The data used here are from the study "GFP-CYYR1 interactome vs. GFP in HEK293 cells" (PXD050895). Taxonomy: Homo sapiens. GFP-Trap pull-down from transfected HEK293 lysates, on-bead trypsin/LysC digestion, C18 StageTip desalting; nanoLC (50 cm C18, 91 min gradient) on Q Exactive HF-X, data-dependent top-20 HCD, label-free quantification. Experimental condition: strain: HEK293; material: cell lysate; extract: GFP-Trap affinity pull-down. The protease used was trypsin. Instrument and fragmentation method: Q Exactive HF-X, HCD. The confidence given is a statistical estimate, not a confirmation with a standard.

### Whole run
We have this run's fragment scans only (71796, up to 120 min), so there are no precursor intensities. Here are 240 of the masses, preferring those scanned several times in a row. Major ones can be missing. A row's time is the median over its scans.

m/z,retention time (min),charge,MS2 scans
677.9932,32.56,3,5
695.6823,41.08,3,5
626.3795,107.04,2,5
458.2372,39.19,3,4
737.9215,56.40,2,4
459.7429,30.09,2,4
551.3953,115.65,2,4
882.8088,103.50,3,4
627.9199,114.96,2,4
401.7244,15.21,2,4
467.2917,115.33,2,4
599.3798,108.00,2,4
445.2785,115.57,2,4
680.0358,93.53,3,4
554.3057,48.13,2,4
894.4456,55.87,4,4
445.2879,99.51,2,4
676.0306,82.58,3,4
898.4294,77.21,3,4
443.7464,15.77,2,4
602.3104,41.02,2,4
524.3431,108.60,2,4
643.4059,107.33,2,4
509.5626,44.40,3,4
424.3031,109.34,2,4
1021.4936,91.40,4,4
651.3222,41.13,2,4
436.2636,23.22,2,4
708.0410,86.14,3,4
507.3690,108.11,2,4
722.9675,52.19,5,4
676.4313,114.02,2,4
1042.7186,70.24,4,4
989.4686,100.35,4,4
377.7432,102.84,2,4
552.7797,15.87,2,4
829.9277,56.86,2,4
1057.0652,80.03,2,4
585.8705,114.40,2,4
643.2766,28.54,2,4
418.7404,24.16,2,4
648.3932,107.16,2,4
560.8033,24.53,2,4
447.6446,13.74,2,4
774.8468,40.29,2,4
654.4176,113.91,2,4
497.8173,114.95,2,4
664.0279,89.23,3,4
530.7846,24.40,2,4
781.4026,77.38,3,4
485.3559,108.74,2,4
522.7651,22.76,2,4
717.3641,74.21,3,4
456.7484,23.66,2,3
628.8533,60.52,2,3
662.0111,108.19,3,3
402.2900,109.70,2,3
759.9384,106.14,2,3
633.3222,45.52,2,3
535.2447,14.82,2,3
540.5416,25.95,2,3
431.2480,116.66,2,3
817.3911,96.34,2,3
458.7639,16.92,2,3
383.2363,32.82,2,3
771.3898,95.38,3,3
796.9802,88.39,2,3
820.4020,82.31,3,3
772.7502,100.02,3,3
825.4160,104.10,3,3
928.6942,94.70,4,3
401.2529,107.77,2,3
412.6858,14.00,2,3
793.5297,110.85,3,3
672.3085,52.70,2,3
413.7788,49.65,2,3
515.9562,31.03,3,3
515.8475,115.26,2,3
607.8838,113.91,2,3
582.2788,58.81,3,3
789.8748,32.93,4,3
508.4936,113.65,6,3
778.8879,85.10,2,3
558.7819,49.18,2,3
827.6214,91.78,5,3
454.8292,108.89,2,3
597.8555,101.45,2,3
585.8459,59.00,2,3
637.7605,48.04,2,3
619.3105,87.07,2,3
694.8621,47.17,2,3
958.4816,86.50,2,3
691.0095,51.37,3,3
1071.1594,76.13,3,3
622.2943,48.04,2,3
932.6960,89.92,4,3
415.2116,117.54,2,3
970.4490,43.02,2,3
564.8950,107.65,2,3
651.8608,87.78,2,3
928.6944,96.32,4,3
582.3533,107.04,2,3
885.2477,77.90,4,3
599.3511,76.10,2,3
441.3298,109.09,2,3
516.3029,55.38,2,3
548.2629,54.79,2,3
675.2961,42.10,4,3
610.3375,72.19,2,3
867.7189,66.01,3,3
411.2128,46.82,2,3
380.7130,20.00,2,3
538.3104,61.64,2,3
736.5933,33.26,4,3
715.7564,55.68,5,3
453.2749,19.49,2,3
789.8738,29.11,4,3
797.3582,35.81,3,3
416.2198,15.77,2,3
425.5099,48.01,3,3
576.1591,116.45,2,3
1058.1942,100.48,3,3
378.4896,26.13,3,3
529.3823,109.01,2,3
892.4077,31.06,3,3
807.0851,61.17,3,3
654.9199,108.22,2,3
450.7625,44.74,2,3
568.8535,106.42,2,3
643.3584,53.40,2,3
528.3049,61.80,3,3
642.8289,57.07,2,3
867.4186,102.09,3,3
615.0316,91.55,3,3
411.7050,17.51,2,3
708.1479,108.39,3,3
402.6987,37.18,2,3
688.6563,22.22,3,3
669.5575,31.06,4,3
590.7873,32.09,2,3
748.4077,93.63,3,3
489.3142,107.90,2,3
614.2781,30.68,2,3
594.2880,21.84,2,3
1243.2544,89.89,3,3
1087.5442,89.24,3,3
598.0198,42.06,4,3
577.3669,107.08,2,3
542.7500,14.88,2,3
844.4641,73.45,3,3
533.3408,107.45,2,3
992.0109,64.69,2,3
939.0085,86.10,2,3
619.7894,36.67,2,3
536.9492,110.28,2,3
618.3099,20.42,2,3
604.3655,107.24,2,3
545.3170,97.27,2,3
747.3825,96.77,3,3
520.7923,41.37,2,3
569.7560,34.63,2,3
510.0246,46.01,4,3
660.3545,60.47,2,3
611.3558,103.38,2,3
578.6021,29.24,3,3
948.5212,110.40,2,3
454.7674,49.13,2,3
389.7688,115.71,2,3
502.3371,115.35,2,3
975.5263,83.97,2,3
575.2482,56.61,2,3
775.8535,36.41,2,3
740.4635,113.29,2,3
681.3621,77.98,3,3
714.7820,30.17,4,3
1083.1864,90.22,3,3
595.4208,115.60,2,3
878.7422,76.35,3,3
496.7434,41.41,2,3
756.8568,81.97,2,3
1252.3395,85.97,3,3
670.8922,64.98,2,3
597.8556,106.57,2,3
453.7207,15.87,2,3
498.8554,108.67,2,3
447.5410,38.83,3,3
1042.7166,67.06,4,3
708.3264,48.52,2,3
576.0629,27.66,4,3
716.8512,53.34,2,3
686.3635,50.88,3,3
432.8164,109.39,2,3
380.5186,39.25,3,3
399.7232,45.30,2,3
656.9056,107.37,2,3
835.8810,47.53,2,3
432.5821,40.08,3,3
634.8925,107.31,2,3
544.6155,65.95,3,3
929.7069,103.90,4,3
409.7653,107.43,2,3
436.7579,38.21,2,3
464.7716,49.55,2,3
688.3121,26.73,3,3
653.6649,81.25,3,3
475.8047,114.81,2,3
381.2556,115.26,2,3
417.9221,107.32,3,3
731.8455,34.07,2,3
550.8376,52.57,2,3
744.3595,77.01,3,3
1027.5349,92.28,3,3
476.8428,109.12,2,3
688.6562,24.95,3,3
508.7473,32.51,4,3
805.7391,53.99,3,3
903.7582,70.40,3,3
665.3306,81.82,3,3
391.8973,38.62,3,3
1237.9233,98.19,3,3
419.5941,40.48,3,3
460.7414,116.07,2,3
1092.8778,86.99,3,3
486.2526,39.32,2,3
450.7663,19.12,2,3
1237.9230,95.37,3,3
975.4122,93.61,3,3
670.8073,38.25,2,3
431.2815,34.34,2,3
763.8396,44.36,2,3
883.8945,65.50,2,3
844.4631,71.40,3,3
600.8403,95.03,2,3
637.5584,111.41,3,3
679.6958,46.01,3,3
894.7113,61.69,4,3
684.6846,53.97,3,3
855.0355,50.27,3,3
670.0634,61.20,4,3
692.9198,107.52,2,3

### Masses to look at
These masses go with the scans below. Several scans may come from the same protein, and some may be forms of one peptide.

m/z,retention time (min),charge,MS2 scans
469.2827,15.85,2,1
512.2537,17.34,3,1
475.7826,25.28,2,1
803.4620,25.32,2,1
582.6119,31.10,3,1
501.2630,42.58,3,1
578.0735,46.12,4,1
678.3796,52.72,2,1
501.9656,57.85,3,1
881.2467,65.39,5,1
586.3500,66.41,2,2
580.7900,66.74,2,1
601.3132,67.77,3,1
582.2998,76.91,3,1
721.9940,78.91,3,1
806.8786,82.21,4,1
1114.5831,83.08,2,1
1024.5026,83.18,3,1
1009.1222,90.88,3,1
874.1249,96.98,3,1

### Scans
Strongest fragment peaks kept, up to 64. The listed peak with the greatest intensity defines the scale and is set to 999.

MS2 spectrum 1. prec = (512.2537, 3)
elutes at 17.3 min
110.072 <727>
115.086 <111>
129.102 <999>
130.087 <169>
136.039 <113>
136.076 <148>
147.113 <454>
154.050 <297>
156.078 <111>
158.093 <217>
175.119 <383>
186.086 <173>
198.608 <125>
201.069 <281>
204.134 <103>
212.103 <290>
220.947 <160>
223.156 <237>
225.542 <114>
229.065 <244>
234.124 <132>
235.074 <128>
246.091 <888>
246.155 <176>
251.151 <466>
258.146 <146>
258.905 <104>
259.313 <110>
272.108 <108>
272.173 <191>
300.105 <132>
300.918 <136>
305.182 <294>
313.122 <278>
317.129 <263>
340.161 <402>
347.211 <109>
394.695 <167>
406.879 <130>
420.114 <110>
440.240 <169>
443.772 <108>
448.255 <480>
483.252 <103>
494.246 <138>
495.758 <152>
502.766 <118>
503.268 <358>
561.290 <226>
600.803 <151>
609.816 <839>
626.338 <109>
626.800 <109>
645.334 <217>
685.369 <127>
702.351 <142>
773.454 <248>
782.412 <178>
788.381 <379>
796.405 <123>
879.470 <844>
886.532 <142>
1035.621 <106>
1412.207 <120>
Peptide call: MNAPNQPPHKDTGK (confidence 99%)
What each peak is: 110.072 (H immonium), 129.102 (y_1-H2O), 130.087 (y_1-NH3), 147.113 (y_1), 158.093 (int NA-CO), 186.086 (int NA), 204.134 (y_2), 212.103 (int PN), 229.065 (b_2-NH3), 246.091 (b_2), 300.105 (b_3-NH3), 305.182 (y_3), 317.129 (b_3), 340.161 (int PNQ), 406.879 (y_11³⁺), 440.240 (y_8²⁺), 495.758 (y_9-NH3²⁺), 561.290 (y_10²⁺), 609.816 (y_11²⁺), 645.334 (y_12²⁺), 685.369 (y_6), 702.351 (y_13²⁺), 782.412 (y_7), 879.470 (y_8)

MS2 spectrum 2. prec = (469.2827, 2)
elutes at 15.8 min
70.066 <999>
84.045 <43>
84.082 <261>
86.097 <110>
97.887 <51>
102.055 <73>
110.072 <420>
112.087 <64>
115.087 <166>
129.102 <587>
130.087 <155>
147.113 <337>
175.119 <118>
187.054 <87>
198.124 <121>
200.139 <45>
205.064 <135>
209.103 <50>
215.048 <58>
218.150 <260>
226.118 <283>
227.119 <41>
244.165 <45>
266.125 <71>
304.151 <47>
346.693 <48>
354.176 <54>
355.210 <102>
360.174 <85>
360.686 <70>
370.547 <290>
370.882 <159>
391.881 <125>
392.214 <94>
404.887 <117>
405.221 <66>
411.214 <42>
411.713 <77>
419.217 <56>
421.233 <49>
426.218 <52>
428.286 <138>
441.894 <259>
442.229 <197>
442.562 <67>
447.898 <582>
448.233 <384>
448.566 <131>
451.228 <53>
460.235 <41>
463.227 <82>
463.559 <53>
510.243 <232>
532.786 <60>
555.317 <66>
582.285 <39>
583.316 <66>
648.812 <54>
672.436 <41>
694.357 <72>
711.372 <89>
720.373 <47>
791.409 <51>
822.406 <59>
Peptide call: HQIGNLKK (confidence 85%)
What each peak is: 84.045 (Q-NH3 immonium), 84.082 (K-NH3 immonium), 86.097 (L/I immonium), 110.072 (H immonium), 129.102 (y_1-H2O), 130.087 (y_1-NH3), 147.113 (y_1), 266.125 (b_2), 672.436 (y_6)

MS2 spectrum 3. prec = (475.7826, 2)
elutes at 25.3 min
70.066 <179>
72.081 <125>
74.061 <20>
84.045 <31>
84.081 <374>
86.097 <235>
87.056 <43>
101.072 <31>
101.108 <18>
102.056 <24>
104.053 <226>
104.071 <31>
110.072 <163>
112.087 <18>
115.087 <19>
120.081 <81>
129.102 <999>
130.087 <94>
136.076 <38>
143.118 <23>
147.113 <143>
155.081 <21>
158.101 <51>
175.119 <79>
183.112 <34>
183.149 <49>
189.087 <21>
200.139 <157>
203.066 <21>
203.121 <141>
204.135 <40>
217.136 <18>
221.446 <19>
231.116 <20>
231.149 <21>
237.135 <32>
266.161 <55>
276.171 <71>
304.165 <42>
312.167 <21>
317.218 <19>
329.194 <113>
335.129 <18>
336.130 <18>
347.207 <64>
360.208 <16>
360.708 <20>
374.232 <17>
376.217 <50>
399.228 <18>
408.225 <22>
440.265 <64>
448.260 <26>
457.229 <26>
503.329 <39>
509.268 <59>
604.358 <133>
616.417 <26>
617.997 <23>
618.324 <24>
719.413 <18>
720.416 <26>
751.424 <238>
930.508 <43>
Peptide call: AKFKFPGR (confidence 99%)
What each peak is: 70.066 (P immonium), 84.081 (K-NH3 immonium), 101.108 (K immonium), 112.087 (R-NH3 immonium), 120.081 (F immonium), 175.119 (y_1), 183.112 (b_2-NH3), 200.139 (b_2), 312.167 (y_3-NH3), 329.194 (y_3), 347.207 (b_3), 376.217 (y_6²⁺), 440.265 (y_7²⁺), 604.358 (y_5), 751.424 (y_6)

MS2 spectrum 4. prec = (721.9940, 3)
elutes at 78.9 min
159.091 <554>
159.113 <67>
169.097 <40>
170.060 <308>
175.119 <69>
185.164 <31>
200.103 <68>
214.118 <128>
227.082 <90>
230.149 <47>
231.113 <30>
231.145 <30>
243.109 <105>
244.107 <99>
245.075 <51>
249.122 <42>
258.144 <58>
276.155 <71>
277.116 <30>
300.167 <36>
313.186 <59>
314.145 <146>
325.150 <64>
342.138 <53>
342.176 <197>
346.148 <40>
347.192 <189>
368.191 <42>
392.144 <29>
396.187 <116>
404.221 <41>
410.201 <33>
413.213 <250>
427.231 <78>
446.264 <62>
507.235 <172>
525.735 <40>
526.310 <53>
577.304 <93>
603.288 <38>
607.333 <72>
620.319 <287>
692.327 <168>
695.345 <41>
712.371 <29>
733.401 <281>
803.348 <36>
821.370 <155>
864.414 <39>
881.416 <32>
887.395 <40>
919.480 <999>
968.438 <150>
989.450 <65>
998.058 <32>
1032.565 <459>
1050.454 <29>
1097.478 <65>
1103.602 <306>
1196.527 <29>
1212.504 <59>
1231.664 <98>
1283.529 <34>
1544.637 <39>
Peptide call: WGFTKFNADEFEDMVAEK (confidence 99%)
What each peak is: 159.091 (W immonium), 244.107 (b_2), 258.144 (y_2-H2O), 276.155 (y_2), 347.192 (y_3), 392.144 (int DEF), 446.264 (y_4), 525.735 (b_9-NH3²⁺), 577.304 (y_5), 603.288 (b_5-NH3), 620.319 (b_5), 692.327 (y_6), 803.348 (y_7-H2O), 821.370 (y_7), 864.414 (b_7-NH3), 881.416 (b_7), 887.395 (y_15²⁺), 968.438 (y_8), 989.450 (y_17²⁺), 1050.454 (b_9-NH3), 1097.478 (y_9), 1196.527 (b_10), 1212.504 (y_10), 1283.529 (y_11), 1544.637 (y_13)
Probably mixed in: VNQAIWLLCTGAR, charge 2, m/z 722.89; its peaks: 175.119 (y_1), 214.118 (b_2), 342.176 (b_3), 404.221 (y_4), 413.213 (b_4), 507.235 (y_5), 712.371 (b_6), 733.401 (y_7), 919.480 (y_8), 1032.565 (y_9), 1103.602 (y_10), 1231.664 (y_11)

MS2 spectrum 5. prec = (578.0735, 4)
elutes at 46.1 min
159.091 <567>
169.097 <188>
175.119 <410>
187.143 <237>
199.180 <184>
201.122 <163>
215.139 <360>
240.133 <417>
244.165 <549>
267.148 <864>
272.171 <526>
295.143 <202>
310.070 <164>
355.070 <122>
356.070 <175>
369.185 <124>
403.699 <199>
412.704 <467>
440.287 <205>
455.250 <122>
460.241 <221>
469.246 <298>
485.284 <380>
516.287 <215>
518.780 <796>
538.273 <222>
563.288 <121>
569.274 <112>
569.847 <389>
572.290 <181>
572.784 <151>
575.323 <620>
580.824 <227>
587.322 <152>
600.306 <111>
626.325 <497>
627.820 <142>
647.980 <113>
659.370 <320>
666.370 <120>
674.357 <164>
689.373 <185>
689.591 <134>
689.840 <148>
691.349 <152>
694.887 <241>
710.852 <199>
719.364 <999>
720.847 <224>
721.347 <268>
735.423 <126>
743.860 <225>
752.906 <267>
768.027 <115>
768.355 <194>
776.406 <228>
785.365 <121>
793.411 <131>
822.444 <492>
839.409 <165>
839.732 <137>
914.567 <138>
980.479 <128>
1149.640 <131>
Peptide call: QRDISHSIVLPAAVSSAHPVPK (confidence 99%)
What each peak is: 240.133 (int PAA), 244.165 (y_2), 369.185 (b_6²⁺), 403.699 (b_7-H2O²⁺), 412.704 (b_7²⁺), 440.287 (y_4), 460.241 (b_8-H2O²⁺), 469.246 (b_8²⁺), 518.780 (b_9²⁺), 575.323 (b_10²⁺), 580.824 (y_12²⁺), 600.306 (b_5), 659.370 (b_12²⁺), 689.373 (b_20³⁺), 694.887 (b_13²⁺), 719.364 (b_6-H2O), 735.423 (y_7), 822.444 (y_8), 1149.640 (b_10)

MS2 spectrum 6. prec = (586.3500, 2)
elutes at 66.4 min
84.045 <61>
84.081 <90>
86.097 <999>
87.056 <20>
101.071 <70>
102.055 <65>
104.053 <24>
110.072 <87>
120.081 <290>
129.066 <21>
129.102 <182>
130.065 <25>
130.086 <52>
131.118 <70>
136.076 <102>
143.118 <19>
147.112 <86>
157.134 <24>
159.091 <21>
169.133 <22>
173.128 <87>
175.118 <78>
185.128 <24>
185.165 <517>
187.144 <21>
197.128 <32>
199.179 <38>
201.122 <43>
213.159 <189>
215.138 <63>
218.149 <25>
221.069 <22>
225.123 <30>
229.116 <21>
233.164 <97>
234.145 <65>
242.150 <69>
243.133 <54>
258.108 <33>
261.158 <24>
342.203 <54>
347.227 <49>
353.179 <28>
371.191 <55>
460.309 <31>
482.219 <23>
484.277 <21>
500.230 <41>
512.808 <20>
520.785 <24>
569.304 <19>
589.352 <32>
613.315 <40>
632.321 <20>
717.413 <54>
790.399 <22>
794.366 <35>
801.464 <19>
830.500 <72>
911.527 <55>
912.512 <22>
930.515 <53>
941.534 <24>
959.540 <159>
Peptide call: VIELQEIISK (confidence 99%)
What each peak is: 84.045 (E-H2O immonium), 84.081 (K-NH3 immonium), 86.097 (L/I immonium), 101.071 (Q immonium), 102.055 (E immonium), 129.102 (y_1-H2O), 130.086 (y_1-NH3), 147.112 (y_1), 173.128 (int IS-CO), 185.165 (a_2), 201.122 (int IS), 213.159 (b_2), 215.138 (int IE-CO), 225.123 (int IE-H2O), 234.145 (y_2), 242.150 (int LQ), 243.133 (int IE), 258.108 (int QE), 342.203 (b_3), 347.227 (y_3), 353.179 (int ELQ-H2O), 371.191 (int ELQ), 460.309 (y_4), 484.277 (int IELQ), 589.352 (y_5), 717.413 (y_6), 830.500 (y_7), 941.534 (y_8-H2O), 959.540 (y_8)

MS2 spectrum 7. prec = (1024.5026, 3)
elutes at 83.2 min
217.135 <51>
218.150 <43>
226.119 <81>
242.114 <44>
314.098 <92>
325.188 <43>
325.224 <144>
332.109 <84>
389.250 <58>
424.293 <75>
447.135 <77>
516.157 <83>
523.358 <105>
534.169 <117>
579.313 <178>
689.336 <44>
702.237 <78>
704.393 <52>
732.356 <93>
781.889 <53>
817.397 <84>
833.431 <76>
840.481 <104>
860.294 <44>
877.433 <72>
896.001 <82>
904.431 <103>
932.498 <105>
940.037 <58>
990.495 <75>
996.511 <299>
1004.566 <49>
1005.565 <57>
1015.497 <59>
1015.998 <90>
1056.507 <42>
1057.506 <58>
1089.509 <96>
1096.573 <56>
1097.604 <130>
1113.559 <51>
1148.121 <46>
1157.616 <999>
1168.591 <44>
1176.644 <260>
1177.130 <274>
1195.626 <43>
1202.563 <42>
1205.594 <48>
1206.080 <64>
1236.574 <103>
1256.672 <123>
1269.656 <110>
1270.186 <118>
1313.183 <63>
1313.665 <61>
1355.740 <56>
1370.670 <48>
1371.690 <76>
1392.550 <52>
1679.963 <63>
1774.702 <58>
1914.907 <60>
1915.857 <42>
Peptide call: DSEDSWGTWEAQPVKVVPQVETVDTLR (confidence 99%)
What each peak is: 226.119 (int QP), 314.098 (b_3-H2O), 325.188 (int QPV), 325.224 (int PVK), 332.109 (b_3), 389.250 (y_3), 424.293 (int PVKV), 447.135 (b_4), 516.157 (b_5-H2O), 523.358 (int PVKVV), 534.169 (b_5), 579.313 (y_10²⁺), 702.237 (b_6-H2O), 704.393 (y_6), 833.431 (y_7), 840.481 (y_15²⁺), 860.294 (b_8-H2O), 896.001 (y_16-NH3²⁺), 932.498 (y_8), 940.037 (y_17²⁺), 1004.566 (y_18²⁺), 1097.604 (y_19²⁺), 1148.121 (y_20²⁺), 1157.616 (y_10), 1176.644 (y_21²⁺), 1256.672 (y_11), 1269.656 (y_22²⁺), 1313.183 (y_23²⁺), 1355.740 (y_12), 1392.550 (b_12), 1679.963 (y_15), 1914.907 (b_17)

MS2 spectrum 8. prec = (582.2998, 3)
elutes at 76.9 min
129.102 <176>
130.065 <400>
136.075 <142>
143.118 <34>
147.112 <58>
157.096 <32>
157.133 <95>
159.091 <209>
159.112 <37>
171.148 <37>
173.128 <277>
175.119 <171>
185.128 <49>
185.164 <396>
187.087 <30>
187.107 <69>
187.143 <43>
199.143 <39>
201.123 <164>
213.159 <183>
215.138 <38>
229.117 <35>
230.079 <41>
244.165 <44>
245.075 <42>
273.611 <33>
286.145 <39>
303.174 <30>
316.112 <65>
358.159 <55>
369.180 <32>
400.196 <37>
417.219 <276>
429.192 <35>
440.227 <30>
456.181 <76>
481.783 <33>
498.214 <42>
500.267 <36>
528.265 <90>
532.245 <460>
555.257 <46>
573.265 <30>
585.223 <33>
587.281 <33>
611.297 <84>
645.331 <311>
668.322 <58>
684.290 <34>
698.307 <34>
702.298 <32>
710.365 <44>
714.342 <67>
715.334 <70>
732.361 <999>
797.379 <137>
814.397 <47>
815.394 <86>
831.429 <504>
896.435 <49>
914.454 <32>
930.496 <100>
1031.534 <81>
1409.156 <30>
Peptide call: VLEDAWTVVSLDNQR (confidence 99%)
What each peak is: 159.091 (W immonium), 159.112 (int VS-CO), 171.148 (int VV-CO), 173.128 (int TV-CO), 175.119 (y_1), 185.164 (a_2), 187.107 (int VS), 199.143 (int VV), 201.123 (int TV), 213.159 (b_2), 229.117 (int LD), 230.079 (int DN), 245.075 (int ED), 303.174 (y_2), 316.112 (int EDA), 358.159 (int LED), 400.196 (y_3-NH3), 417.219 (y_3), 500.267 (a_5), 528.265 (b_5), 532.245 (y_4), 645.331 (y_5), 714.342 (b_6), 715.334 (y_6-NH3), 732.361 (y_6), 797.379 (b_7-H2O), 814.397 (y_7-NH3), 815.394 (b_7), 831.429 (y_7), 914.454 (b_8), 930.496 (y_8), 1031.534 (y_9)

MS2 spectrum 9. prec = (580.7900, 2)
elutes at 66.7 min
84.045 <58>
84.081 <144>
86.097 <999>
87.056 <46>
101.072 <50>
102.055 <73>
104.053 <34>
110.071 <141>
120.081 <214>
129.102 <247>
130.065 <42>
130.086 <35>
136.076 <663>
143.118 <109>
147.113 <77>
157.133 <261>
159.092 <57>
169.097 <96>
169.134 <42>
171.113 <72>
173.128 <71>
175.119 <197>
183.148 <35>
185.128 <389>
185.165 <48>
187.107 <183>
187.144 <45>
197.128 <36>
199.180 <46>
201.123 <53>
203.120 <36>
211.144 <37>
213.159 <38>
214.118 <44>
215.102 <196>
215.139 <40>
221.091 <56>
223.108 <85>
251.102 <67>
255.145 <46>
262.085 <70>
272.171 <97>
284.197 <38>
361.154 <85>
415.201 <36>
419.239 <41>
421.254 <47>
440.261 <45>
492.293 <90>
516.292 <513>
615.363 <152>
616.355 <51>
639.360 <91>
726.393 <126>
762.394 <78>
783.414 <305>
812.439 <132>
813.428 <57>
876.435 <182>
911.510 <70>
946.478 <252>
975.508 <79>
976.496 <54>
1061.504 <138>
Peptide call: VDYGSFAFVR (confidence 99%)
What each peak is: 120.081 (F immonium), 136.076 (Y immonium), 175.119 (y_1), 187.107 (a_2), 215.102 (b_2), 421.254 (y_3), 492.293 (y_4), 639.360 (y_5), 726.393 (y_6), 783.414 (y_7), 946.478 (y_8), 1061.504 (y_9)

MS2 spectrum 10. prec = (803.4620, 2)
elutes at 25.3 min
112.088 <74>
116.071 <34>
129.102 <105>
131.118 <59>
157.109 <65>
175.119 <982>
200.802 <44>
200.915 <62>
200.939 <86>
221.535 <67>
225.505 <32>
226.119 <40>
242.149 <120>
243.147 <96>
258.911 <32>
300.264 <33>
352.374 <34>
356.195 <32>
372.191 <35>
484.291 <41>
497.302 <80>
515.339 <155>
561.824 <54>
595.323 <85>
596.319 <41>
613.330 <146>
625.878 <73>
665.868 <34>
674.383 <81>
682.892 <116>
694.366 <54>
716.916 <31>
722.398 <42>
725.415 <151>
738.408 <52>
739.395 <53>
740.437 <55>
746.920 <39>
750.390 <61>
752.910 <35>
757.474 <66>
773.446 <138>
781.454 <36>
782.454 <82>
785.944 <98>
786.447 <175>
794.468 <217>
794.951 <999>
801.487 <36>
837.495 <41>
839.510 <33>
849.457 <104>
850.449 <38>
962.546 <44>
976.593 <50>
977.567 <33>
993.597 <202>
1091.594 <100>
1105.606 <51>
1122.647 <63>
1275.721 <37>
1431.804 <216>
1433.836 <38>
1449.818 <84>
Peptide call: LQNKEHVIEALRR (confidence 99%)
What each peak is: 112.088 (R-NH3 immonium), 157.109 (y_1-H2O), 175.119 (y_1), 242.149 (b_2), 243.147 (int NK), 356.195 (b_3), 372.191 (int NKE), 484.291 (b_4), 497.302 (y_8²⁺), 515.339 (y_4), 561.824 (y_9²⁺), 595.323 (b_5-H2O), 613.330 (b_5), 625.878 (y_10²⁺), 674.383 (y_11-NH3²⁺), 682.892 (y_11²⁺), 722.398 (a_6), 738.408 (y_12-NH3²⁺), 740.437 (y_6-NH3), 746.920 (y_12²⁺), 750.390 (b_6), 757.474 (y_6), 794.468 (p-H2O²⁺), 794.951 (p-NH3²⁺), 839.510 (y_7-NH3), 849.457 (b_7), 962.546 (b_8), 993.597 (y_8), 1091.594 (b_9), 1105.606 (y_9-NH3), 1122.647 (y_9), 1275.721 (b_11), 1431.804 (b_12)

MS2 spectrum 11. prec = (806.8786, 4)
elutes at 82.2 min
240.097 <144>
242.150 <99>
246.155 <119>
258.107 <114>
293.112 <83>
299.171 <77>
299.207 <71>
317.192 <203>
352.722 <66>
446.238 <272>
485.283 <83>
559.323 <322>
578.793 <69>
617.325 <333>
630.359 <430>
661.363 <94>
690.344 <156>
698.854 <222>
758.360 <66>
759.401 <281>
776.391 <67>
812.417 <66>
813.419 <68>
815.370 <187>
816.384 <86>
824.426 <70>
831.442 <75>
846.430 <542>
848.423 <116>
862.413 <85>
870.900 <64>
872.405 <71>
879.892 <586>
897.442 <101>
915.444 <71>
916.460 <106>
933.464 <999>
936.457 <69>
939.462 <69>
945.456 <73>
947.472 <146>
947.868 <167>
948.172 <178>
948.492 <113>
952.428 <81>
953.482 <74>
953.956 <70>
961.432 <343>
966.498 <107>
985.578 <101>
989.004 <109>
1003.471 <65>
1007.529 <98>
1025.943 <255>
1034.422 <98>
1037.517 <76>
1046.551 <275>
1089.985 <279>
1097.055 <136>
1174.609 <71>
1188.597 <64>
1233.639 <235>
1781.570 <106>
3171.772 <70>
Peptide call: AKVDEFPLCGHMVSDEYEQLSSEALEAAR (confidence 99%)
What each peak is: 240.097 (int EQ-H2O), 242.150 (int QL), 246.155 (y_2), 258.107 (int EQ), 293.112 (int EY), 299.207 (b_3), 317.192 (y_3), 446.238 (y_4), 559.323 (y_5), 578.793 (y_11-H2O²⁺), 630.359 (y_6), 690.344 (b_6), 759.401 (y_7), 815.370 (b_15²⁺), 846.430 (y_8), 870.900 (b_16-H2O²⁺), 879.892 (b_16²⁺), 915.444 (y_9-H2O), 933.464 (y_9), 952.428 (b_17-H2O²⁺), 961.432 (b_17²⁺), 1025.943 (b_18²⁺), 1046.551 (y_10), 1089.985 (b_19²⁺), 1174.609 (y_11)

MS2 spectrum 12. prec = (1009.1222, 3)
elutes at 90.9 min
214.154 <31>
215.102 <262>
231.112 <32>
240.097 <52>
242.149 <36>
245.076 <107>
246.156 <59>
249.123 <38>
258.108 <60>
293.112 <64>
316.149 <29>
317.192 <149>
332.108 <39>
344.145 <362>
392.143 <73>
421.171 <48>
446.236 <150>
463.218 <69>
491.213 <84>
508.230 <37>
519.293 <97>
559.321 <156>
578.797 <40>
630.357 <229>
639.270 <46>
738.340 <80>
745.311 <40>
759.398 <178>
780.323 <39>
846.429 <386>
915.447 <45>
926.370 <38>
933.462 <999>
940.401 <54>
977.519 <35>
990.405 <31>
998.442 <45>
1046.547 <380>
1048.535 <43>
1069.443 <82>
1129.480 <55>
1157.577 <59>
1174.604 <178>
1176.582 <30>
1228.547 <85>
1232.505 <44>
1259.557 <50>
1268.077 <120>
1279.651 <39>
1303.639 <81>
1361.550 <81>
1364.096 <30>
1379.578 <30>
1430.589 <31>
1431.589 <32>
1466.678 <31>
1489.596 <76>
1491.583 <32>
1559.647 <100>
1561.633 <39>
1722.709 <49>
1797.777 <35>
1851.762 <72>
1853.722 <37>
Compared with scan 11, this peptide measures about 199.14 Da lighter. Shared peaks include that scan's y_4, y_5, y_6, y_7, y_8, y_9, y_10 and y_11. Moved by the same mass, divided by the ion's charge: that scan's b_6 to 491.213 (b_4 here), b_16²⁺ to 780.323 (b_14²⁺ here), b_19²⁺ to 990.405 (b_17²⁺ here).
Peptide call: VDEFPLCGHMVSDEYEQLSSEALEAAR (confidence 99%)
What each peak is: 214.154 (int QL-CO), 215.102 (b_2), 240.097 (int EQ-H2O), 242.149 (int QL), 245.076 (int DE), 246.156 (y_2), 258.108 (int EQ), 293.112 (int EY), 316.149 (a_3), 317.192 (y_3), 332.108 (int SDE), 344.145 (b_3), 392.143 (int DEF), 421.171 (int YEQ), 446.236 (y_4), 463.218 (a_4), 491.213 (b_4), 508.230 (int PLCGH), 559.321 (y_5), 578.797 (y_11-H2O²⁺), 630.357 (y_6), 639.270 (int PLCGHM), 759.398 (y_7), 780.323 (b_14²⁺), 846.429 (y_8), 915.447 (y_9-H2O), 933.462 (y_9), 990.405 (b_17²⁺), 998.442 (b_9), 1046.547 (y_10), 1129.480 (b_10), 1157.577 (y_11-NH3), 1174.604 (y_11), 1228.547 (b_11), 1259.557 (y_23-NH3²⁺), 1268.077 (y_23²⁺), 1303.639 (y_12), 1559.647 (b_14), 1722.709 (b_15), 1851.762 (b_16)

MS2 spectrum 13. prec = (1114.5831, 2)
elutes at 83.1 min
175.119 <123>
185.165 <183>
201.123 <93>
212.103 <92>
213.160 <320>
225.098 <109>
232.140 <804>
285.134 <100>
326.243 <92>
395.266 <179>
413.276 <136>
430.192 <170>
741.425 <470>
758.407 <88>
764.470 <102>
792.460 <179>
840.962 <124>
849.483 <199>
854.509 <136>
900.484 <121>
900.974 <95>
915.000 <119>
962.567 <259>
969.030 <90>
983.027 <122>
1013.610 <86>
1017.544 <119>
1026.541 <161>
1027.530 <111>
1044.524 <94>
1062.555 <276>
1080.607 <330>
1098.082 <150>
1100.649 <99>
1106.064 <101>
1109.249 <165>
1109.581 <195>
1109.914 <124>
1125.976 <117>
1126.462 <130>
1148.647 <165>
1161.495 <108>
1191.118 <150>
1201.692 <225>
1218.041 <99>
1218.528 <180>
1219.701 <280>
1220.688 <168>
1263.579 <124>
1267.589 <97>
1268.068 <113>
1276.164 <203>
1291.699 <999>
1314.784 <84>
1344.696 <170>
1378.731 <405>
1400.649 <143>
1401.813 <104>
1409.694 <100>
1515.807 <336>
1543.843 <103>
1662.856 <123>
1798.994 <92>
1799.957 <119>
Peptide call: GKEDPWNSITSGALTGAILAAR (confidence 90%)
What each peak is: 175.119 (y_1), 430.192 (b_4), 983.027 (b_20-H2O²⁺), 1013.610 (y_11), 1027.530 (b_21²⁺), 1100.649 (y_12), 1106.064 (p-NH3²⁺), 1201.692 (y_13), 1314.784 (y_14), 1401.813 (y_15), 1798.994 (y_18)
Probably mixed in: VLLSLEHGLWAPNLHFHSPNPEIPALLDGR, charge 3, m/z 1114.93; its peaks: 213.160 (b_2), 232.140 (y_2), 326.243 (b_3), 413.276 (b_4), 741.425 (y_7), 792.460 (b_7), 849.483 (b_8), 854.509 (y_8), 962.567 (b_9), 1080.607 (y_10), 1148.647 (b_10), 1291.699 (y_12), 1378.731 (y_13), 1662.856 (y_15)

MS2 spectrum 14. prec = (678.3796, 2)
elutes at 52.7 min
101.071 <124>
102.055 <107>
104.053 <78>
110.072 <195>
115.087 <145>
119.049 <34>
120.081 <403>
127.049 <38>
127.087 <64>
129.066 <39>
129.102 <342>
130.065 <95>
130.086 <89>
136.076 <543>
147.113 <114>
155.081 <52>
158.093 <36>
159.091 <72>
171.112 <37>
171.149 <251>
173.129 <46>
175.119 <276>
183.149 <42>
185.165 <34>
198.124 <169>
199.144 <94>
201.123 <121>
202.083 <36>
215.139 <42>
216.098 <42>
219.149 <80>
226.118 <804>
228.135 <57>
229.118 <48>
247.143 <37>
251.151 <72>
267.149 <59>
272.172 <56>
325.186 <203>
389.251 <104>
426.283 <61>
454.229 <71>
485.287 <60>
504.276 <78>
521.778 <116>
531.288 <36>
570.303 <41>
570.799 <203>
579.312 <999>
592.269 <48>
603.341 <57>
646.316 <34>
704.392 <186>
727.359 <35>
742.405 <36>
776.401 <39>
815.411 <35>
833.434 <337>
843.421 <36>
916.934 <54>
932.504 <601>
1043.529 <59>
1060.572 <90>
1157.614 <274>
Against scan 7, this peptide measures about 1715.74 Da lighter. The peaks in common include that scan's y_3, y_6, y_7, y_8, y_10 and y_10²⁺.
Peptide call: VVPQVETVDTLR (confidence 99%)
What each peak is: 101.071 (Q immonium), 102.055 (E immonium), 158.093 (y_1-NH3), 171.149 (a_2), 173.129 (int TV-CO), 175.119 (y_1), 198.124 (int PQ-CO), 199.144 (b_2), 201.123 (int TV), 215.139 (int TL), 226.118 (int PQ), 228.135 (int QV), 229.118 (int VE), 325.186 (int VPQ), 389.251 (y_3), 454.229 (int PQVE), 504.276 (y_4), 521.778 (y_9-H2O²⁺), 570.303 (y_10-H2O²⁺), 570.799 (y_10-NH3²⁺), 579.312 (y_10²⁺), 603.341 (y_5), 704.392 (y_6), 833.434 (y_7), 932.504 (y_8), 1043.529 (y_9-NH3), 1060.572 (y_9), 1157.614 (y_10)

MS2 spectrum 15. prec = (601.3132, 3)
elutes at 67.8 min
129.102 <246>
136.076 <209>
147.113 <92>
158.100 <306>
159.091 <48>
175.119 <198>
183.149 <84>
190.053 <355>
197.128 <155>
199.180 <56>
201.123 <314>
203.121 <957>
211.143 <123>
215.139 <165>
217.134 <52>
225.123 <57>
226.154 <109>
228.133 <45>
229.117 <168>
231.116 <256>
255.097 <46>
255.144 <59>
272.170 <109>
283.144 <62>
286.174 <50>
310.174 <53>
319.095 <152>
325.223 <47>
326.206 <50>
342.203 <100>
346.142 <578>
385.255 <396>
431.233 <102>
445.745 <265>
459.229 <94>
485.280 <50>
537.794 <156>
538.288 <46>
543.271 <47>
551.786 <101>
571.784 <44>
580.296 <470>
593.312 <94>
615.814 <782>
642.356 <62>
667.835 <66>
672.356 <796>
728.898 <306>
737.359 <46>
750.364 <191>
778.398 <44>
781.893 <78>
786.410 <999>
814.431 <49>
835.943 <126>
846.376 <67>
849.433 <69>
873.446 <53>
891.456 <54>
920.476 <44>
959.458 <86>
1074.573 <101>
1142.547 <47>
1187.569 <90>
Peptide call: MVDILAGPDAYRDLPR (confidence 99%)
What each peak is: 136.076 (Y immonium), 175.119 (y_1), 183.149 (int LP-CO), 201.123 (int DI-CO), 203.121 (a_2), 211.143 (int LP), 229.117 (int DI), 231.116 (b_2), 255.144 (y_2-NH3), 272.170 (y_2), 342.203 (int DIL), 346.142 (b_3), 385.255 (y_3), 431.233 (a_4), 445.745 (y_7²⁺), 459.229 (b_4), 543.271 (y_9-NH3²⁺), 551.786 (y_9²⁺), 571.784 (y_10-NH3²⁺), 580.296 (y_10²⁺), 615.814 (y_11²⁺), 672.356 (y_12²⁺), 728.898 (y_13²⁺), 786.410 (y_14²⁺), 835.943 (y_15²⁺), 1142.547 (y_10-NH3)

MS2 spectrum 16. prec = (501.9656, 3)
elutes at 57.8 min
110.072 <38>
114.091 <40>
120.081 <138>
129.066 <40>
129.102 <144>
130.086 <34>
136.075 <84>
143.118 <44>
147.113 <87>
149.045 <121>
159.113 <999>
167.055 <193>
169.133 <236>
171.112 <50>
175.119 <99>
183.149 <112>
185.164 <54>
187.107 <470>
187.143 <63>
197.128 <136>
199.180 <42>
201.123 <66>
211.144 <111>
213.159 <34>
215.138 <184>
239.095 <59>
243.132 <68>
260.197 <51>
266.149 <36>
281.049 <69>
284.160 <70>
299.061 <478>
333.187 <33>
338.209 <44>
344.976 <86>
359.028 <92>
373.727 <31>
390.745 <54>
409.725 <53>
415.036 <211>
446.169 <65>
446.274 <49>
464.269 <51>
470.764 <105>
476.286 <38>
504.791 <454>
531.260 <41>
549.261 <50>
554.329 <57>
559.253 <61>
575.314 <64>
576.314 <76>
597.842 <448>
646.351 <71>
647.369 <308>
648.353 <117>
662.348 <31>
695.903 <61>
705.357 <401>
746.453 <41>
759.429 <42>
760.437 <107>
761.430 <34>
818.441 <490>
Peptide call: LPVSVPMPIARPAR (confidence 99%)
What each peak is: 175.119 (y_1), 183.149 (a_2), 211.144 (b_2), 266.149 (int PVS-H2O), 284.160 (int PVS), 390.745 (y_7²⁺), 464.269 (y_13³⁺), 504.791 (y_9²⁺), 554.329 (y_10²⁺), 597.842 (y_11²⁺), 647.369 (y_12²⁺), 695.903 (y_13²⁺)
Probably mixed in: EILAELTGR, charge 2, m/z 501.28; its peaks: 243.132 (b_2), 333.187 (y_3), 446.274 (y_4), 575.314 (y_5), 646.351 (y_6)

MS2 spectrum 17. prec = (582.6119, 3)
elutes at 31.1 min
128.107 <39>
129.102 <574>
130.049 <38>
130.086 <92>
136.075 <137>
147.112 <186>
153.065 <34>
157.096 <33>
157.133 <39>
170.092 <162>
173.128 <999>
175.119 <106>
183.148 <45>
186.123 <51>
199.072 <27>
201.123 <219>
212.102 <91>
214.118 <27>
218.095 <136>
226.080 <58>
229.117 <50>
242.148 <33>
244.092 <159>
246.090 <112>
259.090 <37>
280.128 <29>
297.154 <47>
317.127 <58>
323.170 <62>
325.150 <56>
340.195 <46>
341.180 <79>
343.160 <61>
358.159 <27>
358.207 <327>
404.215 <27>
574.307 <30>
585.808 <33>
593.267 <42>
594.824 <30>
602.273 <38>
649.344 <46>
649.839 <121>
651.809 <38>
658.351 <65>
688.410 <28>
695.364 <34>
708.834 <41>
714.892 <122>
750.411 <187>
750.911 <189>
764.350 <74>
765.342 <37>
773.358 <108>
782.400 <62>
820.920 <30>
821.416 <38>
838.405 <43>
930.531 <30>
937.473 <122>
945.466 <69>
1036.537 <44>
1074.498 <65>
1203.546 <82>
Peptide call: TVENVEEYSYKQEK (confidence 99%)
What each peak is: 129.102 (y_1-H2O), 130.086 (y_1-NH3), 136.075 (Y immonium), 147.112 (y_1), 173.128 (a_2), 201.123 (b_2), 325.150 (int VEN-H2O), 343.160 (int VEN), 358.159 (int VEE), 404.215 (y_3), 593.267 (y_9-H2O²⁺), 602.273 (y_9²⁺), 651.809 (y_10²⁺), 695.364 (y_5), 708.834 (y_11²⁺), 764.350 (y_12-H2O²⁺), 773.358 (y_12²⁺), 782.400 (y_6), 945.466 (y_7), 1074.498 (y_8), 1203.546 (y_9)

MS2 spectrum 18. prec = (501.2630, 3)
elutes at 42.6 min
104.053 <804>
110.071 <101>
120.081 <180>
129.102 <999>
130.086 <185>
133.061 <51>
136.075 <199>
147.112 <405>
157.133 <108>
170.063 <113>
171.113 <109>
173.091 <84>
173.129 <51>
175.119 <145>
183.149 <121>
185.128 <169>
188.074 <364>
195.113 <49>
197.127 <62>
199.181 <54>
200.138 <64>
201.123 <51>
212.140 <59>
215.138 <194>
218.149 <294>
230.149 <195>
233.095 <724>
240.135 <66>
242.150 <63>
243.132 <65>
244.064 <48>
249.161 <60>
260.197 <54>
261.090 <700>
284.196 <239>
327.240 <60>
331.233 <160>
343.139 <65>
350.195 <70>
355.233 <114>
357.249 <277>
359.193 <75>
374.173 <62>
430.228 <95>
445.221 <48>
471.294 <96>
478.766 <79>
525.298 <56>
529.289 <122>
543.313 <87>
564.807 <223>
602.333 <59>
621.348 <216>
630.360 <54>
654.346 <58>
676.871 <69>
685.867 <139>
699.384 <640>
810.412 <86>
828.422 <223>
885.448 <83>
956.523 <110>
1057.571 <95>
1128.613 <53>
Peptide call: MEIATKEPMNPIK (confidence 99%)
What each peak is: 104.053 (M immonium), 129.102 (y_1-H2O), 130.086 (y_1-NH3), 147.112 (y_1), 157.133 (int IA-CO), 173.091 (int AT), 185.128 (int IA), 212.140 (int TK-H2O), 215.138 (int EI-CO), 230.149 (int TK), 233.095 (a_2), 243.132 (int EI), 260.197 (y_2), 261.090 (b_2), 350.195 (y_6²⁺), 357.249 (y_3), 359.193 (int TKE), 374.173 (b_3), 430.228 (int ATKE), 471.294 (y_4), 478.766 (y_8²⁺), 529.289 (y_9²⁺), 564.807 (y_10²⁺), 602.333 (y_5), 621.348 (y_11²⁺), 676.871 (y_12-H2O²⁺), 685.867 (y_12²⁺), 699.384 (y_6), 810.412 (y_7-H2O), 828.422 (y_7), 956.523 (y_8), 1057.571 (y_9), 1128.613 (y_10)

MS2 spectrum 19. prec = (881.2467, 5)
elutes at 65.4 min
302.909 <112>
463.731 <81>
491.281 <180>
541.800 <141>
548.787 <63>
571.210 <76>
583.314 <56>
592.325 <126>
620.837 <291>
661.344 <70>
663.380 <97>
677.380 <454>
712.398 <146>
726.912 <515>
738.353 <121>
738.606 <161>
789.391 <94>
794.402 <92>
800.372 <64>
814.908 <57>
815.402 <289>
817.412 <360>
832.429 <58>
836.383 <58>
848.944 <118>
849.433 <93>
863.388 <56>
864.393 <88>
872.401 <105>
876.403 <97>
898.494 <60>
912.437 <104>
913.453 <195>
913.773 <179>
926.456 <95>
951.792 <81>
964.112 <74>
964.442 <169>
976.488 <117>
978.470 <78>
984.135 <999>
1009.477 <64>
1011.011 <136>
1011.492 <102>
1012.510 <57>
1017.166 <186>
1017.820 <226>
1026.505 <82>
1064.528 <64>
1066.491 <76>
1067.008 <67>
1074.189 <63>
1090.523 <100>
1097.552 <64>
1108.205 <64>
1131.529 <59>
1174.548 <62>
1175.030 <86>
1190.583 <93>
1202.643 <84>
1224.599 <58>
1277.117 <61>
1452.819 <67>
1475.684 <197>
Peptide call: HIKKPDYVTTGIVPDWGDSIEVKNEDQIQGLHQACQLAR (confidence 90%)
What each peak is: 463.731 (y_8²⁺), 491.281 (b_8²⁺), 541.800 (b_9²⁺), 548.787 (y_10²⁺), 571.210 (int PDWGD), 583.314 (b_10-H2O²⁺), 592.325 (b_10²⁺), 620.837 (b_11²⁺), 661.344 (y_6), 677.380 (b_12²⁺), 726.912 (b_13²⁺), 789.391 (y_7), 832.429 (y_22³⁺), 912.437 (y_16²⁺), 913.453 (y_24³⁺), 926.456 (y_8), 951.792 (y_25³⁺), 976.488 (y_17²⁺), 984.135 (y_26³⁺), 1017.166 (y_27³⁺), 1190.583 (y_21²⁺), 1452.819 (b_13), 1475.684 (y_26²⁺)

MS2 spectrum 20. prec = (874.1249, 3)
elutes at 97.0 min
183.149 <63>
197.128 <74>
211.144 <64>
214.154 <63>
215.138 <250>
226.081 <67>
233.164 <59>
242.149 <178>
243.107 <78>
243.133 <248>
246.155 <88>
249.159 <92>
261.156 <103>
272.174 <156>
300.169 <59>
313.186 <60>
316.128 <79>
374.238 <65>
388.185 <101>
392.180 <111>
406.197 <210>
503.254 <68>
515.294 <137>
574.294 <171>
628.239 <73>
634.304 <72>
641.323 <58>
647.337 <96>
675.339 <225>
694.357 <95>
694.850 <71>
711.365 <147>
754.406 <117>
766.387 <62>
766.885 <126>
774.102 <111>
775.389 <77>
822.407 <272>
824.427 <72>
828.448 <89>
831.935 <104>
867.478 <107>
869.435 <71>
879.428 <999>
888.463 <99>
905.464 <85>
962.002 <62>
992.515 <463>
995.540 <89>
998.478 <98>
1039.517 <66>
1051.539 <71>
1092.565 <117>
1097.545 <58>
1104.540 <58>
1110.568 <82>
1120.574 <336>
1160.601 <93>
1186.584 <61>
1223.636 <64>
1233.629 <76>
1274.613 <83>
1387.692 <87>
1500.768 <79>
Peptide call: ELYIDPSKVDNLLQLGFTAQEAR (confidence 99%)
What each peak is: 214.154 (int LQ-CO), 215.138 (a_2), 242.149 (int LQ), 243.133 (b_2), 246.155 (y_2), 313.186 (int PSK), 388.185 (b_3-H2O), 392.180 (int YID), 406.197 (b_3), 503.254 (y_4), 574.294 (y_5), 634.304 (b_5), 641.323 (int PSKVDN), 675.339 (y_6), 694.357 (b_12²⁺), 822.407 (y_7), 879.428 (y_8), 992.515 (y_9), 1051.539 (y_19²⁺), 1120.574 (y_10), 1223.636 (b_22²⁺), 1274.613 (b_11), 1387.692 (b_12), 1500.768 (b_13)

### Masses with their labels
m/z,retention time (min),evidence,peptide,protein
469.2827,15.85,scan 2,HQIGNLKK,NSUN3
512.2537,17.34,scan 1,MNAPNQPPHKDTGK,MAP3K4
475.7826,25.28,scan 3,AKFKFPGR,RPL10 (or a close relative)
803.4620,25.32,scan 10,LQNKEHVIEALRR,RPL10
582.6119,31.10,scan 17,TVENVEEYSYKQEK,MAP3K4
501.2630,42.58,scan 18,MEIATKEPMNPIK,PPA2
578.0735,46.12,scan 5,QRDISHSIVLPAAVSSAHPVPK,METAP1D
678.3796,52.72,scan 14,VVPQVETVDTLR,MAP3K4
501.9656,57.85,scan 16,LPVSVPMPIARPAR,MAP3K4
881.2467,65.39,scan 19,HIKKPDYVTTGIVPDWGDSIEVKNEDQIQGLHQACQLAR,METAP1D
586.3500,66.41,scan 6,VIELQEIISK,PPFIA1
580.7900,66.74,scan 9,VDYGSFAFVR,MAP3K4
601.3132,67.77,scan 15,MVDILAGPDAYRDLPR,CDK5RAP1
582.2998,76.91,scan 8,VLEDAWTVVSLDNQR,METAP1D
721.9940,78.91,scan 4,WGFTKFNADEFEDMVAEK,RPL10
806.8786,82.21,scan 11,AKVDEFPLCGHMVSDEYEQLSSEALEAAR,RPL10
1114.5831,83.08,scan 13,GKEDPWNSITSGALTGAILAAR,TIMM17A
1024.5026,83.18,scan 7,DSEDSWGTWEAQPVKVVPQVETVDTLR,MAP3K4
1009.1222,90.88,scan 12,VDEFPLCGHMVSDEYEQLSSEALEAAR,RPL10
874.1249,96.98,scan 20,ELYIDPSKVDNLLQLGFTAQEAR,NUB1

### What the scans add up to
- Scans 1, 7, 9, 14, 16 and 17: 6 peptides of Mitogen-activated protein kinase kinase kinase 4 (MAP3K4, Q9Y6R4). These scans cover residues 117-144, 198-211, 303-312 and 912-938 of its 1608 residues.
- Scans 3, 4, 10, 11 and 12: 5 peptides of Large ribosomal subunit protein uL16 (RPL10, P27635). These scans cover residues 41-69, 142-162 and 171-188 of its 214 residues. 1 of the peptides could also come from a close relative.
- Scans 5, 8 and 19: 3 peptides of Methionine aminopeptidase 1D, mitochondrial (METAP1D, Q6UB28). These scans cover residues 45-105 and 296-310 of its 335 residues.